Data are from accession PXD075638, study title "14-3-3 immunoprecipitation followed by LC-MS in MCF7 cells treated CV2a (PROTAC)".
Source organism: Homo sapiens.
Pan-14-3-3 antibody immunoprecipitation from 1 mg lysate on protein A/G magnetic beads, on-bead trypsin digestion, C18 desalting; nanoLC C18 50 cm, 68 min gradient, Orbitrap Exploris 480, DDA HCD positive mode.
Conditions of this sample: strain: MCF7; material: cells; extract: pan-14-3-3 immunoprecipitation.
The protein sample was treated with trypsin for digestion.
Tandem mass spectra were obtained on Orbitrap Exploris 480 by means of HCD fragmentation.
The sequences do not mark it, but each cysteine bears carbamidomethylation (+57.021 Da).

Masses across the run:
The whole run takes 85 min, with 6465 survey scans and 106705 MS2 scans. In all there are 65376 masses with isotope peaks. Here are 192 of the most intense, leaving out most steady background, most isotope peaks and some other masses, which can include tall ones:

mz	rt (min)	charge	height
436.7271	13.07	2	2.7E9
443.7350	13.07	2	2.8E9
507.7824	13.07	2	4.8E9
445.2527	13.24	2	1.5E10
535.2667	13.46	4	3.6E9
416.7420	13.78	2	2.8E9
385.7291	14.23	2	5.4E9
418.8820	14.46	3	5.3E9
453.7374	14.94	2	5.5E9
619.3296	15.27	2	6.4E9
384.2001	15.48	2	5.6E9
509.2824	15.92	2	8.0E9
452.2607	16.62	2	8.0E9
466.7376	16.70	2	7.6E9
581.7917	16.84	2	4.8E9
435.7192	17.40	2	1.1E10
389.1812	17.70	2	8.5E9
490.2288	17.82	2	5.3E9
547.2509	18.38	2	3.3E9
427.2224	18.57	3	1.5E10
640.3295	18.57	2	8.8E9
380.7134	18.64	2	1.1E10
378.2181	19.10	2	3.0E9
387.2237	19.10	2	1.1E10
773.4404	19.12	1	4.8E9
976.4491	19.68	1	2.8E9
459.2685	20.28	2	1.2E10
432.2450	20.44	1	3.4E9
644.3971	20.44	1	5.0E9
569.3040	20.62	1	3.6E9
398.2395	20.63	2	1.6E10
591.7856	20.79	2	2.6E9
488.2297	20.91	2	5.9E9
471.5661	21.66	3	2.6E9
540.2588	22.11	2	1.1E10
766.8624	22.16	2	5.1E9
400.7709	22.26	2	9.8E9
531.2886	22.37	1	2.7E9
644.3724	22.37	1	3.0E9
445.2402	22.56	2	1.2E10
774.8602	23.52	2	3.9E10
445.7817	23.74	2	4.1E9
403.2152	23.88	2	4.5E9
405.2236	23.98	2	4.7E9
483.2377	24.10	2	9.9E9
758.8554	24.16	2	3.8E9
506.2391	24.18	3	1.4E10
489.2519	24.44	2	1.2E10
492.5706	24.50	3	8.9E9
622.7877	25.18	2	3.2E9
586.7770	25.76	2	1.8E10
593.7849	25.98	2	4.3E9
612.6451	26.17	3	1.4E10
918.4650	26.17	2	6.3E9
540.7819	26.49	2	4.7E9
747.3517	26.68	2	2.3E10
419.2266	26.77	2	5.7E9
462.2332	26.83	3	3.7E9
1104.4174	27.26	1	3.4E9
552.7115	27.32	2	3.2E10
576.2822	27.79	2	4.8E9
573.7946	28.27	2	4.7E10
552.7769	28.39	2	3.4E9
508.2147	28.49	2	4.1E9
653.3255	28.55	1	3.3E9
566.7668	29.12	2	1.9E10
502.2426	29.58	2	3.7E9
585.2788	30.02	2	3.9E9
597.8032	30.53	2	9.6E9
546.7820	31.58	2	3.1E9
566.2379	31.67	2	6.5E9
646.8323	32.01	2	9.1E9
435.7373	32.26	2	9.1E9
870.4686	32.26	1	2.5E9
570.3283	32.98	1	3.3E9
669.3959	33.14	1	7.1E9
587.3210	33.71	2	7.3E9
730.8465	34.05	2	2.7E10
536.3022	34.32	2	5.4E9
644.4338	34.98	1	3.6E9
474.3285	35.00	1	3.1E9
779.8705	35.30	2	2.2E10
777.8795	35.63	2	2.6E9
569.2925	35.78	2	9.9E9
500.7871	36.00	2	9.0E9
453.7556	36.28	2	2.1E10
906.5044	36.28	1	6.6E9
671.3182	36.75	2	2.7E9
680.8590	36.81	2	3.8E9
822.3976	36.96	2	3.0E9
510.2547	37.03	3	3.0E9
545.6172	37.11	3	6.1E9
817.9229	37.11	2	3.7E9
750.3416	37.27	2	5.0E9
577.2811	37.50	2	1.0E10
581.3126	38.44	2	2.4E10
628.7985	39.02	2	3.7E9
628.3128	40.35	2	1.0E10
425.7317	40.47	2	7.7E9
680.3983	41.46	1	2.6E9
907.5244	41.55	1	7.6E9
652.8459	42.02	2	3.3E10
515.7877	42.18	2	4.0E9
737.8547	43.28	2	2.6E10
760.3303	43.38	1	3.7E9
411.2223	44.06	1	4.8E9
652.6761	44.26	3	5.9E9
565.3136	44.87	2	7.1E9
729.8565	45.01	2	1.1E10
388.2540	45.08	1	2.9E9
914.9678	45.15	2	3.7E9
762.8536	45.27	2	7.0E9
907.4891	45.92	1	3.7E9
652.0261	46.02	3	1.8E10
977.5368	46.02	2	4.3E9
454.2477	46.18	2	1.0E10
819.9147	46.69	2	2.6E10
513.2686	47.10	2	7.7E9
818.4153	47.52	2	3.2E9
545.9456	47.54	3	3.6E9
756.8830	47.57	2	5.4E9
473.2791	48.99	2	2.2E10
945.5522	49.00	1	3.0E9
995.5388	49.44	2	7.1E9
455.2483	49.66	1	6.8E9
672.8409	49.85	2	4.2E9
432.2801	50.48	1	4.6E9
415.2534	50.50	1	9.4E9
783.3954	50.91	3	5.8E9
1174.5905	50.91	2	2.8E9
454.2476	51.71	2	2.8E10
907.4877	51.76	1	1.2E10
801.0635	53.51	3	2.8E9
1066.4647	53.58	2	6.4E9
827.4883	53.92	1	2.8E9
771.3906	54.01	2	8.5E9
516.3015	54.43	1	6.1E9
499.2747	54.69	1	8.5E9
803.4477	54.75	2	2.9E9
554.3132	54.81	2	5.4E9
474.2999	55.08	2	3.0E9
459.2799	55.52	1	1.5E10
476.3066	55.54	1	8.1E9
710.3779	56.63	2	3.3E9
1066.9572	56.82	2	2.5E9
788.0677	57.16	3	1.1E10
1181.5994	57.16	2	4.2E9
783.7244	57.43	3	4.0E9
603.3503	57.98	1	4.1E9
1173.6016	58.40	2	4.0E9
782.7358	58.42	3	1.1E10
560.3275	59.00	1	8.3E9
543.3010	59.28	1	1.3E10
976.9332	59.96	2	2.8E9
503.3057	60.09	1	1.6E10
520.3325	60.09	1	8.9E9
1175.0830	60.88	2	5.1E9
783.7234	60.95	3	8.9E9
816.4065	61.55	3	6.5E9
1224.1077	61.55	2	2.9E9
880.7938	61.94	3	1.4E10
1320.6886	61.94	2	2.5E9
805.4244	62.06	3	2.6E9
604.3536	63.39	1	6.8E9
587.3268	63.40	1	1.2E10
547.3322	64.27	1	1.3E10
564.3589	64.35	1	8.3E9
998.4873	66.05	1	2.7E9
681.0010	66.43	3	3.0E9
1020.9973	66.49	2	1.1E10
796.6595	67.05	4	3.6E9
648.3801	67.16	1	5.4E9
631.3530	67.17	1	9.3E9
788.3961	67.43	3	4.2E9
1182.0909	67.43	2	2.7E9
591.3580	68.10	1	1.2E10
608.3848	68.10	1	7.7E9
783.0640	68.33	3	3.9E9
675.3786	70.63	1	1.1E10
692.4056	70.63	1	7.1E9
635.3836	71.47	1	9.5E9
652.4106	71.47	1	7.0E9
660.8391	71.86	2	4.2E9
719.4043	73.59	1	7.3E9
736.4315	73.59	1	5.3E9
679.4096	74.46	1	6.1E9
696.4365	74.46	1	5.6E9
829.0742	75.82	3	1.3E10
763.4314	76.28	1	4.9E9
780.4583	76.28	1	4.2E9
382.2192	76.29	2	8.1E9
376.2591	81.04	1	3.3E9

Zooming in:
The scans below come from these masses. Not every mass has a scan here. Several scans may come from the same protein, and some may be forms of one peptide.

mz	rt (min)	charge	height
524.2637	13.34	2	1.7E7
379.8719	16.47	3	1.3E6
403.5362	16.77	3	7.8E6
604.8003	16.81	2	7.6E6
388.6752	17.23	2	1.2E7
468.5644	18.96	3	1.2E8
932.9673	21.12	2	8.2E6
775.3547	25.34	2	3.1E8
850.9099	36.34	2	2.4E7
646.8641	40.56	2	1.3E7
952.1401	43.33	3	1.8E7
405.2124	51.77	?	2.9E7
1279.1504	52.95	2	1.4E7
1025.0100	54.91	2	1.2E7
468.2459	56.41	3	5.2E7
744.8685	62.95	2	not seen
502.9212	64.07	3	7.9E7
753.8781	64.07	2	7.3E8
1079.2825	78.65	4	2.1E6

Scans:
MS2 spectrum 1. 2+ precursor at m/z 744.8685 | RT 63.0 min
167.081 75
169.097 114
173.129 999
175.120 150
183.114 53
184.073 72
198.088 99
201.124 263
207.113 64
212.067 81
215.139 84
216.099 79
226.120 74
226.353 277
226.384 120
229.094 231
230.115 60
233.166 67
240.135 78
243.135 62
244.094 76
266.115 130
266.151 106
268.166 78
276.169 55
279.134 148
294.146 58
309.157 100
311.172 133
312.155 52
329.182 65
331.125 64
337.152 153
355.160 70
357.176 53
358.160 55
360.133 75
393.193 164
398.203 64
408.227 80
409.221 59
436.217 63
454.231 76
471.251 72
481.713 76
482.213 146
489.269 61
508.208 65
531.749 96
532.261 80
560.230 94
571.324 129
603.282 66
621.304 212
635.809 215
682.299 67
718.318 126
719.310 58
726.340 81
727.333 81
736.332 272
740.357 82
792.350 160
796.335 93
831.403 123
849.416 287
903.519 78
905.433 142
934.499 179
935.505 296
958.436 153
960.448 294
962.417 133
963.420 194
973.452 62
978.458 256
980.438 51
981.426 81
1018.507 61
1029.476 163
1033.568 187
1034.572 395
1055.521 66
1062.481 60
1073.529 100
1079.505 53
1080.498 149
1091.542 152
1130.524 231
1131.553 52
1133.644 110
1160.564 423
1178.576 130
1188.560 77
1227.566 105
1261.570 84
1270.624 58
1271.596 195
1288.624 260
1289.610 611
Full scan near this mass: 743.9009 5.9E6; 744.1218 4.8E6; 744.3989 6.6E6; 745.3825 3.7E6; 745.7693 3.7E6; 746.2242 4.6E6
First choice: TVQS(-h2o)LEIDLDSMR
How sure: fairly confident, 85%
Lower-ranked matches: anything else, doubtful, 15%
Protein: Keratin, type I cytoskeletal 18 (KRT18, P05783) (or a close relative)
What each peak is: 173.13 is a2; 175.12 is y1; 183.11 is b2-H2O; 201.12 is b2; 311.17 is b3-H2O; 312.16 is b3-NH3; 329.18 is b3; 358.16 is int. EID; 393.19 is y3; 398.20 is b4; 621.30 is y5; 635.81 is y11-H2O²⁺; 718.32 is y6-H2O; 719.31 is y6-NH3; 736.33 is y6; 831.40 is y7-H2O; 849.42 is y7; 960.45 is y8-H2O; 978.46 is y8; 1073.53 is y9-H2O; 1091.54 is y9; 1160.56 is y10; 1271.60 is y11-NH3; 1288.62 is y11

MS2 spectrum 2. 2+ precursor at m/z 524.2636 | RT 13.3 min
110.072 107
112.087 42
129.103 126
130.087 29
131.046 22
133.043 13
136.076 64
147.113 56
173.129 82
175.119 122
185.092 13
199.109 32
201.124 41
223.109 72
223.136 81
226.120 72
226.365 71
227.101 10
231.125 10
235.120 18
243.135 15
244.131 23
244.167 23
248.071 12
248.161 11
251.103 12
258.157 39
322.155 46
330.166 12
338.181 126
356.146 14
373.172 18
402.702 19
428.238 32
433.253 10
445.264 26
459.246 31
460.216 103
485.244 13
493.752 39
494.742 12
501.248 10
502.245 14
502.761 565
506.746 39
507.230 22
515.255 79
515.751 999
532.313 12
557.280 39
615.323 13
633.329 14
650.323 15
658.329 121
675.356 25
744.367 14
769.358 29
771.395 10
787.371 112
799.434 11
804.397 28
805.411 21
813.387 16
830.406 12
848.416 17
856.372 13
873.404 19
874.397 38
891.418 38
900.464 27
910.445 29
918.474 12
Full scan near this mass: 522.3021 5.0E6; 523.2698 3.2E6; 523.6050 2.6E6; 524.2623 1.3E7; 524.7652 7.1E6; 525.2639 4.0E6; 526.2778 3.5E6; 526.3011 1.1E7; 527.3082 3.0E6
First choice: (carb)-SLETENRR
How sure: fairly confident, 90%
Protein: Keratin, type I cytoskeletal 18 (KRT18, P05783) (or a close relative)
What each peak is: 112.09 is immonium R-NH3; 131.05 is b1; 175.12 is y1; 226.12 is b2-H2O; 243.14 is int. LE; 244.13 is b2; 338.18 is y5²⁺; 373.17 is b3; 402.70 is y6²⁺; 428.24 is y3-NH3; 445.26 is y3; 459.25 is y7²⁺; 515.26 is p-H2O²⁺; 515.75 is p-NH3²⁺; 557.28 is y4-NH3; 658.33 is y5-NH3; 675.36 is y5; 787.37 is y6-NH3; 804.40 is y6; 873.40 is b7

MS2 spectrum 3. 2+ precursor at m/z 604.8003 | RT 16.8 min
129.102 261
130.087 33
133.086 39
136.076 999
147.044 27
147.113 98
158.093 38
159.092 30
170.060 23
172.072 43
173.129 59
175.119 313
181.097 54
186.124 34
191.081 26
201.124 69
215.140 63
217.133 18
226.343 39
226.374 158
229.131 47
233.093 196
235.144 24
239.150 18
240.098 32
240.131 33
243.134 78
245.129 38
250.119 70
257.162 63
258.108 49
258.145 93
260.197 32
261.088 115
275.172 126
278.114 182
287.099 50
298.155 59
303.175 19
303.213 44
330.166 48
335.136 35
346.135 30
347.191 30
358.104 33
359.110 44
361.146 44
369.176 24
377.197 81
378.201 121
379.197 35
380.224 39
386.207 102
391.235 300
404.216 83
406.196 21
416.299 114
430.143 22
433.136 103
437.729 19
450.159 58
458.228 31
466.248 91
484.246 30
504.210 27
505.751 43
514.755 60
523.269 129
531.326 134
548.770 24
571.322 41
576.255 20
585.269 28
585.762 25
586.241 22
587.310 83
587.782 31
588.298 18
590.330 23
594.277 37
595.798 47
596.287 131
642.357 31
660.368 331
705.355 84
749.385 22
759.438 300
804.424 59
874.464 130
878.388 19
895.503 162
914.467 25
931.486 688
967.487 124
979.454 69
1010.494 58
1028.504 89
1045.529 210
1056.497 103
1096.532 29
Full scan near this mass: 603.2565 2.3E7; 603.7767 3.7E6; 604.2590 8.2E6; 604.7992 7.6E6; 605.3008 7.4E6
First choice: YNGDVEDIKR
How sure: confident, 99%
Protein: LIM domain only protein 7 (LMO7, Q8WWI1)
What each peak is: 136.08 is immonium Y; 158.09 is y1-NH3; 172.07 is int. NG; 175.12 is y1; 250.12 is a2; 261.09 is b2-NH3; 278.11 is b2; 287.10 is int. NGD; 303.21 is y2; 335.14 is b3; 380.22 is y6²⁺; 416.30 is y3; 433.14 is b4-NH3; 450.16 is b4; 466.25 is y8²⁺; 514.76 is y9-NH3²⁺; 523.27 is y9²⁺; 531.33 is y4; 595.80 is p-H2O²⁺; 596.29 is p-NH3²⁺; 642.36 is y5-H2O; 660.37 is y5; 759.44 is y6; 874.46 is y7; 914.47 is y8-NH3; 931.49 is y8; 1028.50 is y9-NH3; 1045.53 is y9

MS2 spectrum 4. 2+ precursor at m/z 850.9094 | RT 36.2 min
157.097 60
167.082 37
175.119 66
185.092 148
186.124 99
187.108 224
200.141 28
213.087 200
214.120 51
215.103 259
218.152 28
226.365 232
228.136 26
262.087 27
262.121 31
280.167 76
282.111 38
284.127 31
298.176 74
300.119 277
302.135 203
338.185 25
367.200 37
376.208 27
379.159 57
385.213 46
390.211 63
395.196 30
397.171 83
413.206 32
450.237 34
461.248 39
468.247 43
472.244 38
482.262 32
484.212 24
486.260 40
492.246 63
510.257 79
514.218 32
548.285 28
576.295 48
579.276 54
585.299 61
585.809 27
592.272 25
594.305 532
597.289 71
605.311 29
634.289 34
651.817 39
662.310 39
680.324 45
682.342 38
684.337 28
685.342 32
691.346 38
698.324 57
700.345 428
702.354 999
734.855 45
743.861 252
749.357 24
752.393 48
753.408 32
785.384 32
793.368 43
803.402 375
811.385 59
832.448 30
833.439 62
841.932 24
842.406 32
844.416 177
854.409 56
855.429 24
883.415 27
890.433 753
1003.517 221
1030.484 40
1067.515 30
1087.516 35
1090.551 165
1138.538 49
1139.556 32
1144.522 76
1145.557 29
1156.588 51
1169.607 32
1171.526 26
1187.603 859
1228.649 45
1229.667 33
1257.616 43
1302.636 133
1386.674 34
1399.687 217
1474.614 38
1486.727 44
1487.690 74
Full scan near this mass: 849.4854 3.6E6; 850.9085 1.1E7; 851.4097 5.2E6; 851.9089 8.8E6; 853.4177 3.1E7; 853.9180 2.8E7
First choice: DVSPDPSLSTPGSAGSAR
How sure: confident, 99%
Protein: Trans-acting T-cell-specific transcription factor GATA-3 (GATA3, P23771)
What each peak is: 157.10 is int. SP-CO; 167.08 is int. SP-H2O; 175.12 is y1; 185.09 is int. SP; 187.11 is a2; 213.09 is int. PD; 215.10 is b2; 280.17 is int. PSL-H2O; 282.11 is int. SPD-H2O; 284.13 is b3-H2O; 298.18 is int. PSL; 300.12 is int. SPD; 302.14 is b3; 390.21 is y4; 397.17 is int. SPDP; 413.21 is int. DPSL; 461.25 is y5; 486.26 is int. PSLST; 510.26 is int. PDPSL; 514.22 is b5; 548.29 is y6; 585.30 is y13-H2O²⁺; 594.31 is y13²⁺; 597.29 is int. PDPSLS; 651.82 is y14²⁺; 684.34 is y8-H2O; 691.35 is y15-H2O²⁺; 700.35 is y15²⁺; 702.35 is y8; 734.86 is y16-H2O²⁺; 743.86 is y16²⁺; 785.38 is y9-H2O; 793.37 is b8-H2O; 803.40 is y9; 811.39 is b8; 890.43 is y10; 1003.52 is y11; 1090.55 is y12; 1187.60 is y13; 1302.64 is y14; 1399.69 is y15; 1486.73 is y16

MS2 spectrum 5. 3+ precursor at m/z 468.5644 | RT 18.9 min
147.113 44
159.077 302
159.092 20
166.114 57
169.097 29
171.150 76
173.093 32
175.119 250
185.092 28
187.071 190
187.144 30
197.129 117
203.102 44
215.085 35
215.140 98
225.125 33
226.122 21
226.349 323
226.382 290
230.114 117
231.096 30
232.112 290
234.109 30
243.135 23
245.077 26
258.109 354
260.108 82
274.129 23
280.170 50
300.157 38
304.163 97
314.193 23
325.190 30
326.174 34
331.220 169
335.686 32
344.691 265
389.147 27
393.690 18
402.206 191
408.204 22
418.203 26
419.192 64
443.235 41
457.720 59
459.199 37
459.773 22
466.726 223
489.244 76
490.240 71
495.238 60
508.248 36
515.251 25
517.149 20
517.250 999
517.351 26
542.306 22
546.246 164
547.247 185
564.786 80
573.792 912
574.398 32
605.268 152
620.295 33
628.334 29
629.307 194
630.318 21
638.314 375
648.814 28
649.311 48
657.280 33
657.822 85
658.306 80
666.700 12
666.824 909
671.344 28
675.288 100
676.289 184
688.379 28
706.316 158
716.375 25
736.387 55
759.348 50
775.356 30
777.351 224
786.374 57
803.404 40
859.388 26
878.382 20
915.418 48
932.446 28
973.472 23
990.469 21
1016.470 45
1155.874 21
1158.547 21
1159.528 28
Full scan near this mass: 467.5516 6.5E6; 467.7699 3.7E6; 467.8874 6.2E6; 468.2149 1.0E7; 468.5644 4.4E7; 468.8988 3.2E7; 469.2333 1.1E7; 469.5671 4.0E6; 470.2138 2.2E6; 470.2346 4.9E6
First choice: QERWQKEQDR via the M+1 peak
How sure: leaning, 75%
Lower-ranked matches: QERWQ(deam)KEQDR, doubtful, 10%; anything else, doubtful, 15%
Either deamidation, or the instrument picked a heavier isotope.
Protein: LIM domain only protein 7 (LMO7, Q8WWI1)
What each peak is for the leading candidate: 159.09 is immonium W; 175.12 is y1; 230.11 is a2; 258.11 is b2; 274.13 is y4²⁺; 393.69 is y6-NH3²⁺; 402.21 is y6²⁺; 418.20 is y3; 495.24 is y7²⁺; 547.25 is y4; 564.79 is y8-NH3²⁺; 629.31 is y9-NH3²⁺; 658.31 is y5-NH3; 786.37 is y6-NH3; 803.40 is y6

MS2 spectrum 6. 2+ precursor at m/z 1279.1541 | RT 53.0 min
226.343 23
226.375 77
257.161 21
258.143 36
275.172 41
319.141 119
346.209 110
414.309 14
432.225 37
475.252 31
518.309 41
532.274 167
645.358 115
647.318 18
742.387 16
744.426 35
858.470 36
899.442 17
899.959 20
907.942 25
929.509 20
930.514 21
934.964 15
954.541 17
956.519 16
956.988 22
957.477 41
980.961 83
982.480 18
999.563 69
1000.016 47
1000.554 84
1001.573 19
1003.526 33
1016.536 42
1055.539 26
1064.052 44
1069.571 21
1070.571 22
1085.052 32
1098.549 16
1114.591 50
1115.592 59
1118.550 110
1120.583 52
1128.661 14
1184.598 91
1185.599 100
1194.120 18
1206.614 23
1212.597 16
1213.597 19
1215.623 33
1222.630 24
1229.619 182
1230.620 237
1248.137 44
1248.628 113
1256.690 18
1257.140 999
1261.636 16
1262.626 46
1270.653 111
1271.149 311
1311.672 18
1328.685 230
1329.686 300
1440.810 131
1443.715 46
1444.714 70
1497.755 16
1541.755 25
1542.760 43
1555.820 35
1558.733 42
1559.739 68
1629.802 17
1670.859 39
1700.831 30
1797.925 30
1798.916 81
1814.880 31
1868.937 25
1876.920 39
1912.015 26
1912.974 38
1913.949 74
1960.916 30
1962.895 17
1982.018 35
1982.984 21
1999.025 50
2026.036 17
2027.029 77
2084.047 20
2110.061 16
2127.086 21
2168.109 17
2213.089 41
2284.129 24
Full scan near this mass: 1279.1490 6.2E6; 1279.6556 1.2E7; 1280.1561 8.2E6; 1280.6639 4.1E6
First choice: TLQNTPSLHSRHWGAPQQREGR via the M+1 peak
How sure: doubtful, 30%
Lower-ranked matches: KTSSQLVTMHDLKQ(deam)GLGPSGTSGAR, doubtful, 15%; anything else, tentative, 55%
The evidence is split between these peptides.
What each peak is for the leading candidate: 1000.02 is y17²⁺; 1184.60 is y10; 1185.60 is y10+i; 1797.93 is y15-NH3; 1798.92 is y15-NH3+i; 1999.03 is y17

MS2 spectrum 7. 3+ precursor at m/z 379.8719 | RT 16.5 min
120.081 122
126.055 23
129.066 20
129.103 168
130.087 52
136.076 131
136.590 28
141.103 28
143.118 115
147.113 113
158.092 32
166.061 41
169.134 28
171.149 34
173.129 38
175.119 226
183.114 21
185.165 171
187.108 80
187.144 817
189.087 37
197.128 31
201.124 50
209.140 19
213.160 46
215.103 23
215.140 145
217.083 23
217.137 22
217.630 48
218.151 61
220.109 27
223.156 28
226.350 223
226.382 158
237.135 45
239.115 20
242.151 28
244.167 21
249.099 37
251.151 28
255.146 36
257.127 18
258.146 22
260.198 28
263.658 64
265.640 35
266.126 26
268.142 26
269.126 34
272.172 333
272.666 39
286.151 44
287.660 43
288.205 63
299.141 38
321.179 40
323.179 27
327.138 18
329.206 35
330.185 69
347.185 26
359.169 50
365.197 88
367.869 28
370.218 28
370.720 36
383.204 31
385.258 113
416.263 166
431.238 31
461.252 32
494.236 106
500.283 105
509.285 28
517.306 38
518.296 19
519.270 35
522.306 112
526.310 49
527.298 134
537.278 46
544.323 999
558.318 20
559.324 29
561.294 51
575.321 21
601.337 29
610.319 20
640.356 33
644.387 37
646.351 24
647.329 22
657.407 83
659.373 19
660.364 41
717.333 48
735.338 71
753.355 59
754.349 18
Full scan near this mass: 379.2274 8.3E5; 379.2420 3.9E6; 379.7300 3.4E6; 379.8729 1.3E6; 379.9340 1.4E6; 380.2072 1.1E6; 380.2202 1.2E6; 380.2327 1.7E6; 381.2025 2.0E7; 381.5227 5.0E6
First choice: ERPPGTDIPR
How sure: confident, 99%
Protein: Protein phosphatase 1 regulatory subunit 3E (PPP1R3E, Q9H7J1)
What each peak is: 136.59 is y2²⁺; 158.09 is y1-NH3; 175.12 is y1; 255.15 is y2-NH3; 268.14 is b2-H2O; 269.13 is b2-NH3; 272.17 is y2; 286.15 is b2; 365.20 is b3-H2O; 383.20 is b3; 385.26 is y3; 500.28 is y4; 509.29 is a5; 519.27 is b5-H2O; 537.28 is b5; 601.34 is y5; 735.34 is b7-H2O; 753.36 is b7

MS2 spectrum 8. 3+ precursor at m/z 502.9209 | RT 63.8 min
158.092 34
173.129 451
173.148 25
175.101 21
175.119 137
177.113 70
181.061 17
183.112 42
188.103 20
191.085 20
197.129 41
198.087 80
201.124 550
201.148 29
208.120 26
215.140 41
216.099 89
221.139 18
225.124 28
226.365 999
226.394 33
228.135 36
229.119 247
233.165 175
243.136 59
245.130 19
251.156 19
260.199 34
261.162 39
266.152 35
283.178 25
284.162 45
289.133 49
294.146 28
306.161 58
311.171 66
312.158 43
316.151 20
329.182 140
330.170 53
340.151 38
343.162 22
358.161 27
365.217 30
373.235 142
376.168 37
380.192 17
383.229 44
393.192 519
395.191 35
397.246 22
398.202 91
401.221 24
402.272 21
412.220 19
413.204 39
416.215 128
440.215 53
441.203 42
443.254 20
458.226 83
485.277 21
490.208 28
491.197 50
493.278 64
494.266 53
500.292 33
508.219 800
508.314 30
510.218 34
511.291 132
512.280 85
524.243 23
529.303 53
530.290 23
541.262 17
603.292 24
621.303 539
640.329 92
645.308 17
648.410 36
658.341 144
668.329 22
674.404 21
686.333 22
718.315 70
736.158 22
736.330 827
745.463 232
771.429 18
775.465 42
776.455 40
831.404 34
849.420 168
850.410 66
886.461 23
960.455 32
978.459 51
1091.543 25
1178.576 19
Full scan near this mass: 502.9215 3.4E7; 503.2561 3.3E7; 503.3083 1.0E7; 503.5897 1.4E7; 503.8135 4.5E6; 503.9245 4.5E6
Compared with scan 1, the neutral mass is about 18.02 Da heavier. The peaks in common include scan 1's b3, y1, y3, y5, y6, y7, y8 and y9. Moved by the same mass: scan 1's b4 to 416.22, y10 to 1178.58.
First choice: TVQSLEIDLDSMR
How sure: confident, 99%
Protein: Keratin, type I cytoskeletal 18 (KRT18, P05783) (or a close relative)
What each peak is: 158.09 is y1-NH3; 173.13 is a2; 175.12 is y1; 183.11 is b2-H2O; 188.10 is int. QS-CO; 198.09 is int. QS-H2O; 201.12 is b2; 215.14 is int. LE-CO; 216.10 is int. QS; 225.12 is int. LE-H2O; 228.14 is int. VQ; 229.12 is int. ID; 243.14 is int. LE; 289.13 is y2-NH3; 306.16 is y2; 311.17 is b3-H2O; 312.16 is b3-NH3; 316.15 is int. LDS; 329.18 is b3; 330.17 is int. SLE; 340.15 is int. EID-H2O; 358.16 is int. EID; 376.17 is y3-NH3; 393.19 is y3; 398.20 is b4-H2O; 416.22 is b4; 443.25 is int. SLEI; 458.23 is int. QSLE; 490.21 is y4-H2O; 491.20 is y4-NH3; 508.22 is y4; 511.29 is b5-H2O; 529.30 is b5; 603.29 is y5-H2O; 621.30 is y5; 640.33 is b6-H2O; 645.31 is y11-NH3²⁺; 658.34 is b6; 718.32 is y6-H2O; 736.33 is y6; 771.43 is b7; 831.40 is y7-H2O; 849.42 is y7; 886.46 is b8; 960.46 is y8-H2O; 978.46 is y8; 1091.54 is y9; 1178.58 is y10

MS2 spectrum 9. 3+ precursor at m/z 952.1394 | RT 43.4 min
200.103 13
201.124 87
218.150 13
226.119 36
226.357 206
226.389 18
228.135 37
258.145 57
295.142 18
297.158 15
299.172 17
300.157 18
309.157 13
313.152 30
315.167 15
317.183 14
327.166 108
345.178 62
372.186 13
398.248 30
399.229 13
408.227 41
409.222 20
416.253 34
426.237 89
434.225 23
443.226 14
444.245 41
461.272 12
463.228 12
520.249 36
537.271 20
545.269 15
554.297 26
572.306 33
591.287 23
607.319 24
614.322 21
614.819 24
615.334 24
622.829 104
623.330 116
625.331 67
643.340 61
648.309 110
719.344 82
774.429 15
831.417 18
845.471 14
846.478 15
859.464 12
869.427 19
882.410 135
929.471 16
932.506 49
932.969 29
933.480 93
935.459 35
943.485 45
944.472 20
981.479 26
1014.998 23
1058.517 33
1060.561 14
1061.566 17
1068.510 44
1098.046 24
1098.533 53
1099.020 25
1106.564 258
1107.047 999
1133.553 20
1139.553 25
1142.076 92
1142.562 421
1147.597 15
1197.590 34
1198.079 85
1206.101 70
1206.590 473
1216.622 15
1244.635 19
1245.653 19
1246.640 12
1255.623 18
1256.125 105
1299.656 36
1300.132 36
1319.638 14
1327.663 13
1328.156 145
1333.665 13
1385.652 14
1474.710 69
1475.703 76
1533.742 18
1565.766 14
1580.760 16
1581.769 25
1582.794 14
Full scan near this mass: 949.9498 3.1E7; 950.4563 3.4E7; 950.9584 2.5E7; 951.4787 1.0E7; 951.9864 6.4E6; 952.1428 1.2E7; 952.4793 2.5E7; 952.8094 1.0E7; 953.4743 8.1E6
First choice: SLGSVQAPSYGARPVSSAASVYAGAGGSGSR
How sure: confident, 99%
Protein: Keratin, type I cytoskeletal 18 (KRT18, P05783) (or a close relative)
What each peak is: 200.10 is int. AGA; 201.12 is b2; 258.15 is b3; 297.16 is int. QAP; 299.17 is int. VQA; 315.17 is int. SVQ; 317.18 is a4; 327.17 is b4-H2O; 345.18 is b4; 372.19 is int. GSVQ; 416.25 is a5; 426.24 is b5-H2O; 444.25 is b5; 463.23 is y5; 520.25 is y6; 554.30 is b6-H2O; 572.31 is b6; 591.29 is y7; 625.33 is b7-H2O; 643.34 is b7; 648.31 is y8; 719.34 is y9; 882.41 is y10; 932.97 is y21²⁺; 981.48 is y11; 1068.51 is y12; 1133.55 is y25-NH3²⁺; 1139.55 is y13; 1197.59 is y26-NH3²⁺; 1206.10 is y26²⁺; 1255.62 is y27²⁺; 1327.66 is y29²⁺; 1580.76 is y18; 1581.77 is y18+i

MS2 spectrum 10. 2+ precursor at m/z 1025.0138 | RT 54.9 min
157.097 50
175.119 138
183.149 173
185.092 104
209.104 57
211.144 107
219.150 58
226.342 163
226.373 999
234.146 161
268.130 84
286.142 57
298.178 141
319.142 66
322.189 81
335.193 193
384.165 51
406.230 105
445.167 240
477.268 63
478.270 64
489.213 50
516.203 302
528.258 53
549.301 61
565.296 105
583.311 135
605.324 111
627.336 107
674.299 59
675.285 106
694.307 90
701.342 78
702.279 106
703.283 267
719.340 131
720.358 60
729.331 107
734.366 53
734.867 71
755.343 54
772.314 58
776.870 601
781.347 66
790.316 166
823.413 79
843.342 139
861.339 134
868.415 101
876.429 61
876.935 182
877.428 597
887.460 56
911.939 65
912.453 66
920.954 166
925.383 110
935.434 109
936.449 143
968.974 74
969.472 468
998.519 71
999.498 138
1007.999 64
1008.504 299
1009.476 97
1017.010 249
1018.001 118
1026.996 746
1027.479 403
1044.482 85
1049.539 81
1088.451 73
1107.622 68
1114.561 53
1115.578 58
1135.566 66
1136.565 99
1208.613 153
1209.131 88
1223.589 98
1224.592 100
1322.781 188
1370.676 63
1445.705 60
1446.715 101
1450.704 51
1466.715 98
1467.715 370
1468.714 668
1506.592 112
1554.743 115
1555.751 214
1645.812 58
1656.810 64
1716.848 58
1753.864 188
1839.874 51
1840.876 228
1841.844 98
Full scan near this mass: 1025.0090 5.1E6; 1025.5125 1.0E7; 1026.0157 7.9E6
First choice: LPSPTSPFSSLSQDQAATSK
How sure: fairly confident, 90%
Protein: LIM domain only protein 7 (LMO7, Q8WWI1)
What each peak is: 183.15 is a2; 211.14 is b2; 234.15 is y2; 298.18 is b3; 335.19 is y3; 406.23 is y4; 477.27 is y5; 478.27 is b5-H2O; 565.30 is b6-H2O; 583.31 is b6; 605.32 is y6; 720.36 is y7; 876.43 is y17²⁺; 935.43 is y9; 1135.57 is y11; 1466.72 is y14; 1554.74 is b15-H2O; 1555.75 is b15-NH3

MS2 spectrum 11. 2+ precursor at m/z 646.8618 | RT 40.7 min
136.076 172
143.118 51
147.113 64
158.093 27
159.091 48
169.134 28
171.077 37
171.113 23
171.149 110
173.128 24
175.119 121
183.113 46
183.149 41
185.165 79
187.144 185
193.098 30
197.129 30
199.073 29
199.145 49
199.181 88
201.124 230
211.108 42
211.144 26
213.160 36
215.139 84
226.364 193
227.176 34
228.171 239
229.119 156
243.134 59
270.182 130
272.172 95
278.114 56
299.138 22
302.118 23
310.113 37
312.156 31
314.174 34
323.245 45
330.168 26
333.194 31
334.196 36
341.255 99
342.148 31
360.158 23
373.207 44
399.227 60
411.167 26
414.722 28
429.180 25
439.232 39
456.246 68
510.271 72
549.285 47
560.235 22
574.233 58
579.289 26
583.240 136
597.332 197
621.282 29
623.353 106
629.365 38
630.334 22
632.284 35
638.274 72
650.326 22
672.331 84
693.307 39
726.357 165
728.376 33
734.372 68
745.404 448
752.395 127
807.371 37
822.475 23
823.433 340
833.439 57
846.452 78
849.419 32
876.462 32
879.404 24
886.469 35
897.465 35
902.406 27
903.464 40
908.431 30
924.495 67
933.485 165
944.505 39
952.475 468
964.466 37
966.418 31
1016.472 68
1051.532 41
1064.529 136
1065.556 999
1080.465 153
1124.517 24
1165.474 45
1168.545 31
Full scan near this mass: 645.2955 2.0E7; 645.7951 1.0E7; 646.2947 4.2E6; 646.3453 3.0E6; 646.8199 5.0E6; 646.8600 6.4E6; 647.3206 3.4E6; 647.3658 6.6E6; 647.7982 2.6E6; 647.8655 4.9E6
First choice: VKLEAEIATYR
How sure: confident, 99%
Protein: Keratin, type I cytoskeletal 18 (KRT18, P05783) (or a close relative)
What each peak is: 136.08 is immonium Y; 158.09 is y1-NH3; 175.12 is y1; 211.14 is b2-NH3; 228.17 is b2; 314.17 is int. LEA; 323.25 is b3-H2O; 341.26 is b3; 439.23 is y3; 510.27 is y4; 597.33 is y10²⁺; 623.35 is y5; 752.40 is y6; 823.43 is y7; 952.48 is y8; 1065.56 is y9

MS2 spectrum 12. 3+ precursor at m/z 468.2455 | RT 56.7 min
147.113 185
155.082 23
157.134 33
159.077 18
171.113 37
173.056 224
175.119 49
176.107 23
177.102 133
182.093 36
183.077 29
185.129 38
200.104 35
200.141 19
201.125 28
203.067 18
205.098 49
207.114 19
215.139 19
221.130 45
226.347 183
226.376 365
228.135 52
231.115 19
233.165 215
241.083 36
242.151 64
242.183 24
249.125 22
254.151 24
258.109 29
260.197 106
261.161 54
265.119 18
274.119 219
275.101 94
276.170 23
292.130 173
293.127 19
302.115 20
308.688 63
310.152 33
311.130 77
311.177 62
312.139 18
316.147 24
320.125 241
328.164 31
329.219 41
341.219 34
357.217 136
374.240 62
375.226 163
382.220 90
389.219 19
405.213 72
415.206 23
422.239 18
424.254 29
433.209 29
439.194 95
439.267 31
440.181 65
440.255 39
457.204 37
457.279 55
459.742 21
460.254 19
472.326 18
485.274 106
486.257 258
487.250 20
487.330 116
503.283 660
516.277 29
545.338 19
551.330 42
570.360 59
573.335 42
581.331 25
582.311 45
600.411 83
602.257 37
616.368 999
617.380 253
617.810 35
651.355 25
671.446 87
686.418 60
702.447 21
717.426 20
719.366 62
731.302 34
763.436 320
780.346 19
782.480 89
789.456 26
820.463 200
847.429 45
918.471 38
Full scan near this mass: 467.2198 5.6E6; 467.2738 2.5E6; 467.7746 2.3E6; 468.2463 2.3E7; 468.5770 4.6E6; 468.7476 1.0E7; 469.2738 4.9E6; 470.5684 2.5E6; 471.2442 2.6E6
First choice: (pyro)-QAQEYEALLNIK
How sure: fairly confident, 90%
Protein: Keratin, type I cytoskeletal 18 (KRT18, P05783) (or a close relative)
What each peak is: 147.11 is y1; 155.08 is a2; 183.08 is b2; 260.20 is y2; 293.13 is b3-H2O; 311.13 is b3; 357.22 is y3-NH3; 374.24 is y3; 440.18 is b4; 487.33 is y4; 600.41 is y5; 671.45 is y6; 782.48 is y7-H2O

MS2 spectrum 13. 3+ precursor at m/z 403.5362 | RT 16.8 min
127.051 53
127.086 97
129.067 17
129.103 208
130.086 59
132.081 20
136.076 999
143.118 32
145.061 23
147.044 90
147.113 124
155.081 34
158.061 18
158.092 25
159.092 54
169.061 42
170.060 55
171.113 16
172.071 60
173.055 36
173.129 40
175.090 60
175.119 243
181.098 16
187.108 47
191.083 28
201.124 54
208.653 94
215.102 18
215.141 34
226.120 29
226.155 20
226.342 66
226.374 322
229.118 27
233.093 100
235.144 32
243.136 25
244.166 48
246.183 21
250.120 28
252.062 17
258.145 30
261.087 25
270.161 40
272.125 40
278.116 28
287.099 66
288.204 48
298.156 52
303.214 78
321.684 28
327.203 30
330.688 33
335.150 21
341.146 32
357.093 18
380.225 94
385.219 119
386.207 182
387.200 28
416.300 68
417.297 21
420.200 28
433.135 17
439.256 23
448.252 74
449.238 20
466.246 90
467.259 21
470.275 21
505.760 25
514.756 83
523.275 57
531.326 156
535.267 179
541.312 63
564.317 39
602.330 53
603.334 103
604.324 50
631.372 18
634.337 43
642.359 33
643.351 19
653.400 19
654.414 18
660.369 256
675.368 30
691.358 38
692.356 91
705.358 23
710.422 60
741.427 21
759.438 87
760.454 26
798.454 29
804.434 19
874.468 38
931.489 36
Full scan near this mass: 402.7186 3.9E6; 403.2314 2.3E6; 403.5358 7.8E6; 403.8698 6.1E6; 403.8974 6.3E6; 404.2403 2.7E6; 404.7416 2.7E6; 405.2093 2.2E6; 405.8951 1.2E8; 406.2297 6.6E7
Same neutral mass as scan 3, at another charge and at about the same time. Shared peaks include scan 3's y4, y5, y6, y6²⁺, y7, y8, y8²⁺ and y9²⁺.
First choice: YNGDVEDIKR
How sure: confident, 99%
Protein: LIM domain only protein 7 (LMO7, Q8WWI1)
What each peak is: 136.08 is immonium Y; 145.06 is int. GD-CO; 158.09 is y1-NH3; 172.07 is int. NG; 173.06 is int. GD; 175.12 is y1; 187.11 is int. DV-CO; 201.12 is int. VE-CO; 208.65 is y3²⁺; 215.10 is int. DV; 229.12 is int. VE; 250.12 is a2; 261.09 is b2-NH3; 272.13 is int. GDV; 278.12 is b2; 287.10 is int. NGD; 303.21 is y2; 321.68 is y5-H2O²⁺; 330.69 is y5²⁺; 380.23 is y6²⁺; 416.30 is y3; 433.14 is b4-NH3; 466.25 is y8²⁺; 514.76 is y9-NH3²⁺; 523.28 is y9²⁺; 531.33 is y4; 642.36 is y5-H2O; 643.35 is y5-NH3; 660.37 is y5; 741.43 is y6-H2O; 759.44 is y6; 874.47 is y7; 931.49 is y8

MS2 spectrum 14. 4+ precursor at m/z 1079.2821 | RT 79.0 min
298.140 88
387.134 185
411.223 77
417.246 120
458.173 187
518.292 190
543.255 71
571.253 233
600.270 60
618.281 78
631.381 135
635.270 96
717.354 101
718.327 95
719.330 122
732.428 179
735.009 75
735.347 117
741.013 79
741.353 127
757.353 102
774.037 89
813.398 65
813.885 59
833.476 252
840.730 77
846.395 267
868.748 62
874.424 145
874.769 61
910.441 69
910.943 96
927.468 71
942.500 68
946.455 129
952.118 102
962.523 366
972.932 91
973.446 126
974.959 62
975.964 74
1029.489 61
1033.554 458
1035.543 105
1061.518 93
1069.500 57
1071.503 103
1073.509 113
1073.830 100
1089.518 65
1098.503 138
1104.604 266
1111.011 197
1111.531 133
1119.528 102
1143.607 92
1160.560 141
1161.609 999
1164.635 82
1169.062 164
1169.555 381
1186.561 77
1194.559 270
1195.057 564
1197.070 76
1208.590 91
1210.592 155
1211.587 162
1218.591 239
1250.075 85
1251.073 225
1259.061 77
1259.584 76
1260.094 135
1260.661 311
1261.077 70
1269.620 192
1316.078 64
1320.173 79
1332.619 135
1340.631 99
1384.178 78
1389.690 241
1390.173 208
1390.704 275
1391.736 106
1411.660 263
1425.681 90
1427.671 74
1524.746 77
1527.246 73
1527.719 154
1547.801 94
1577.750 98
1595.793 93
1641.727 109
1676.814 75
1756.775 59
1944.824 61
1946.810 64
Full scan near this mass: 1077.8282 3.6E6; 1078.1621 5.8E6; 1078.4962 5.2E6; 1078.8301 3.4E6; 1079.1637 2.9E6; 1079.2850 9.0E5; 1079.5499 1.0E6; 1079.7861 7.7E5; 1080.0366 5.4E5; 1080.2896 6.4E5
First choice: NREELDKYWSQQIEESTTVVTTQ(deam)SAEVGAAETTLTELR
How sure: tentative, 55%
Lower-ranked matches: NREELDKYWSQQIEESTTVVTTQSAEVGAAETTLTELR via the M+1 peak, doubtful, 25%; anything else, doubtful, 20%
Either deamidation, or the instrument picked a heavier isotope.
Protein: Keratin, type I cytoskeletal 18 (KRT18, P05783) (or a close relative)
What each peak is for the leading candidate: 417.25 is y3; 518.29 is y4; 631.38 is y5; 732.43 is y6; 757.35 is b6; 833.48 is y7; 846.40 is b21³⁺; 910.44 is b14²⁺; 910.94 is b14²⁺+i; 952.12 is b24³⁺; 962.52 is y8; 974.96 is b15²⁺; 1033.55 is y9; 1104.60 is y10; 1111.01 is b18-NH3²⁺; 1119.53 is b18²⁺; 1143.61 is y11-H2O; 1160.56 is b19-NH3²⁺; 1161.61 is y11; 1169.06 is b19²⁺; 1169.56 is b19²⁺+i; 1218.59 is b20²⁺; 1260.09 is b21-H2O²⁺; 1260.66 is y12; 1384.18 is b23²⁺; 1427.67 is b24²⁺; 1527.72 is b26²⁺; 1547.80 is y15; 1577.75 is b12; 1676.81 is y16

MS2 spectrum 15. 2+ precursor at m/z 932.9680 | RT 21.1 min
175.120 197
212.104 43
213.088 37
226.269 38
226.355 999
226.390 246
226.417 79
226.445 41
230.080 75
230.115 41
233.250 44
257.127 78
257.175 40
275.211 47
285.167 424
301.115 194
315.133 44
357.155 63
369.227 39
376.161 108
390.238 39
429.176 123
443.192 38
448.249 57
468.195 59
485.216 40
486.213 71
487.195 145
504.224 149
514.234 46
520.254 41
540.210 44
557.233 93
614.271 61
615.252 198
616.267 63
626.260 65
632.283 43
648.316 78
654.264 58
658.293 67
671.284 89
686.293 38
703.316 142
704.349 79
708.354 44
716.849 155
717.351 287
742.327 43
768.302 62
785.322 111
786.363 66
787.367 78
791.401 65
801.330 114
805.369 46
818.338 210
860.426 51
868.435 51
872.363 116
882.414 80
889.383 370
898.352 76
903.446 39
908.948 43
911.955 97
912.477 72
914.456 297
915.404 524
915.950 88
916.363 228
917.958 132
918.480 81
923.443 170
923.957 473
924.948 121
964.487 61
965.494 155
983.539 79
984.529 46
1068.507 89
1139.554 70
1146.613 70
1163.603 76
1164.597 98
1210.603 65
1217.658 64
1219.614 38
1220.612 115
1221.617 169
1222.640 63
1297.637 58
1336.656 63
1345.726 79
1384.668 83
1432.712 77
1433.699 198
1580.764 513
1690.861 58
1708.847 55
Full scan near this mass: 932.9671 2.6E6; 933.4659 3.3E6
Relative to scan 9, this peptide measures about 989.47 Da lighter. The peaks in common include that scan's y6, y8, y10, y12, y13 and y18.
First choice: GARPVSSAASVYAGAGGSGSR
How sure: confident, 99%
Protein: Keratin, type I cytoskeletal 18 (KRT18, P05783) (or a close relative)
What each peak is: 175.12 is y1; 212.10 is int. SAA-H2O; 230.12 is int. SAA; 257.13 is int. AGAG; 257.18 is a3; 285.17 is b3; 520.25 is y6; 648.32 is y8; 860.43 is y19-NH3²⁺; 882.41 is y10; 923.96 is p-H2O²⁺; 983.54 is b11; 1068.51 is y12; 1139.55 is y13; 1146.61 is b12; 1210.60 is y14; 1217.66 is b13; 1297.64 is y15; 1345.73 is b15; 1384.67 is y16; 1580.76 is y18; 1690.86 is b20

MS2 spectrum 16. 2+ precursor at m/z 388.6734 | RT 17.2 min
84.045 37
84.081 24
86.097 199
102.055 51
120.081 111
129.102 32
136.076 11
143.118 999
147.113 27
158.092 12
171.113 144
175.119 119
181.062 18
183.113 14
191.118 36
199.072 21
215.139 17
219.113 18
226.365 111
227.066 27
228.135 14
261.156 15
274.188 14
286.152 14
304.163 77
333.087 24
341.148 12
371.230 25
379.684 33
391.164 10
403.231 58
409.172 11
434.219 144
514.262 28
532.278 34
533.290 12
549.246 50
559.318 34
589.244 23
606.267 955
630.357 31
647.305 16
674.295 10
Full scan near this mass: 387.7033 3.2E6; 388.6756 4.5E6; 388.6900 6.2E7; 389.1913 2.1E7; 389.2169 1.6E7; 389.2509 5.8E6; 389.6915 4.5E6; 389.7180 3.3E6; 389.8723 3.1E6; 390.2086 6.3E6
First choice: EDPSSNK
How sure: fairly confident, 90%
Protein: DENN domain-containing protein 5A (DENND5A, Q6IQ26)
What each peak is: 84.05 is immonium E-H2O; 84.08 is immonium K-NH3; 102.06 is a1; 129.10 is y1-H2O; 147.11 is y1; 227.07 is b2-H2O; 261.16 is y2; 514.26 is y5-H2O; 532.28 is y5; 647.31 is y6

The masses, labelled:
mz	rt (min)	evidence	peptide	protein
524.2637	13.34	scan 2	(carb)-SLETENRR	KRT18 (or a close relative)
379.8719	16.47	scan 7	ERPPGTDIPR	PPP1R3E
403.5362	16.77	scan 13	YNGDVEDIKR	LMO7
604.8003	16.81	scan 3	YNGDVEDIKR	LMO7
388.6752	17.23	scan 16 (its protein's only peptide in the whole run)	EDPSSNK	DENND5A (rests on one peptide)
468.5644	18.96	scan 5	QERWQKEQDR via the M+1 peak (uncertain)	LMO7
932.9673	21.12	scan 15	GARPVSSAASVYAGAGGSGSR	KRT18 (or a close relative)
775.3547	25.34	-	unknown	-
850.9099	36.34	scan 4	DVSPDPSLSTPGSAGSAR	GATA3
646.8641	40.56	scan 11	VKLEAEIATYR	KRT18 (or a close relative)
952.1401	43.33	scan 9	SLGSVQAPSYGARPVSSAASVYAGAGGSGSR	KRT18 (or a close relative)
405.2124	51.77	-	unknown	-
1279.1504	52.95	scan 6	TLQNTPSLHSRHWGAPQQREGR via the M+1 peak (only a guess)	-
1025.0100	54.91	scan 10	LPSPTSPFSSLSQDQAATSK	LMO7
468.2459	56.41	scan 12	(pyro)-QAQEYEALLNIK	KRT18 (or a close relative)
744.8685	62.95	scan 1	TVQS(-h2o)LEIDLDSMR	KRT18 (or a close relative)
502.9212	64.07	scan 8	TVQSLEIDLDSMR	KRT18 (or a close relative)
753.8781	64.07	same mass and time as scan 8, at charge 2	TVQSLEIDLDSMR	KRT18 (or a close relative)
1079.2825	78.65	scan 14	NREELDKYWSQQIEESTTVVTTQ(deam)SAEVGAAETTLTELR (uncertain)	KRT18 (or a close relative)

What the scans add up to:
- Scans 1, 2, 8, 9, 11, 12, 14 and 15: 7 peptides of Keratin, type I cytoskeletal 18 (KRT18, P05783). These scans cover residues 15-45, 100-107, 263-300, 302-314 and 359-381 of its 430 residues.
- Scans 3, 5, 10 and 13: 3 peptides of LIM domain only protein 7 (LMO7, Q8WWI1). These scans cover residues 939-948, 986-1005 and 1234-1243 of its 1683 residues.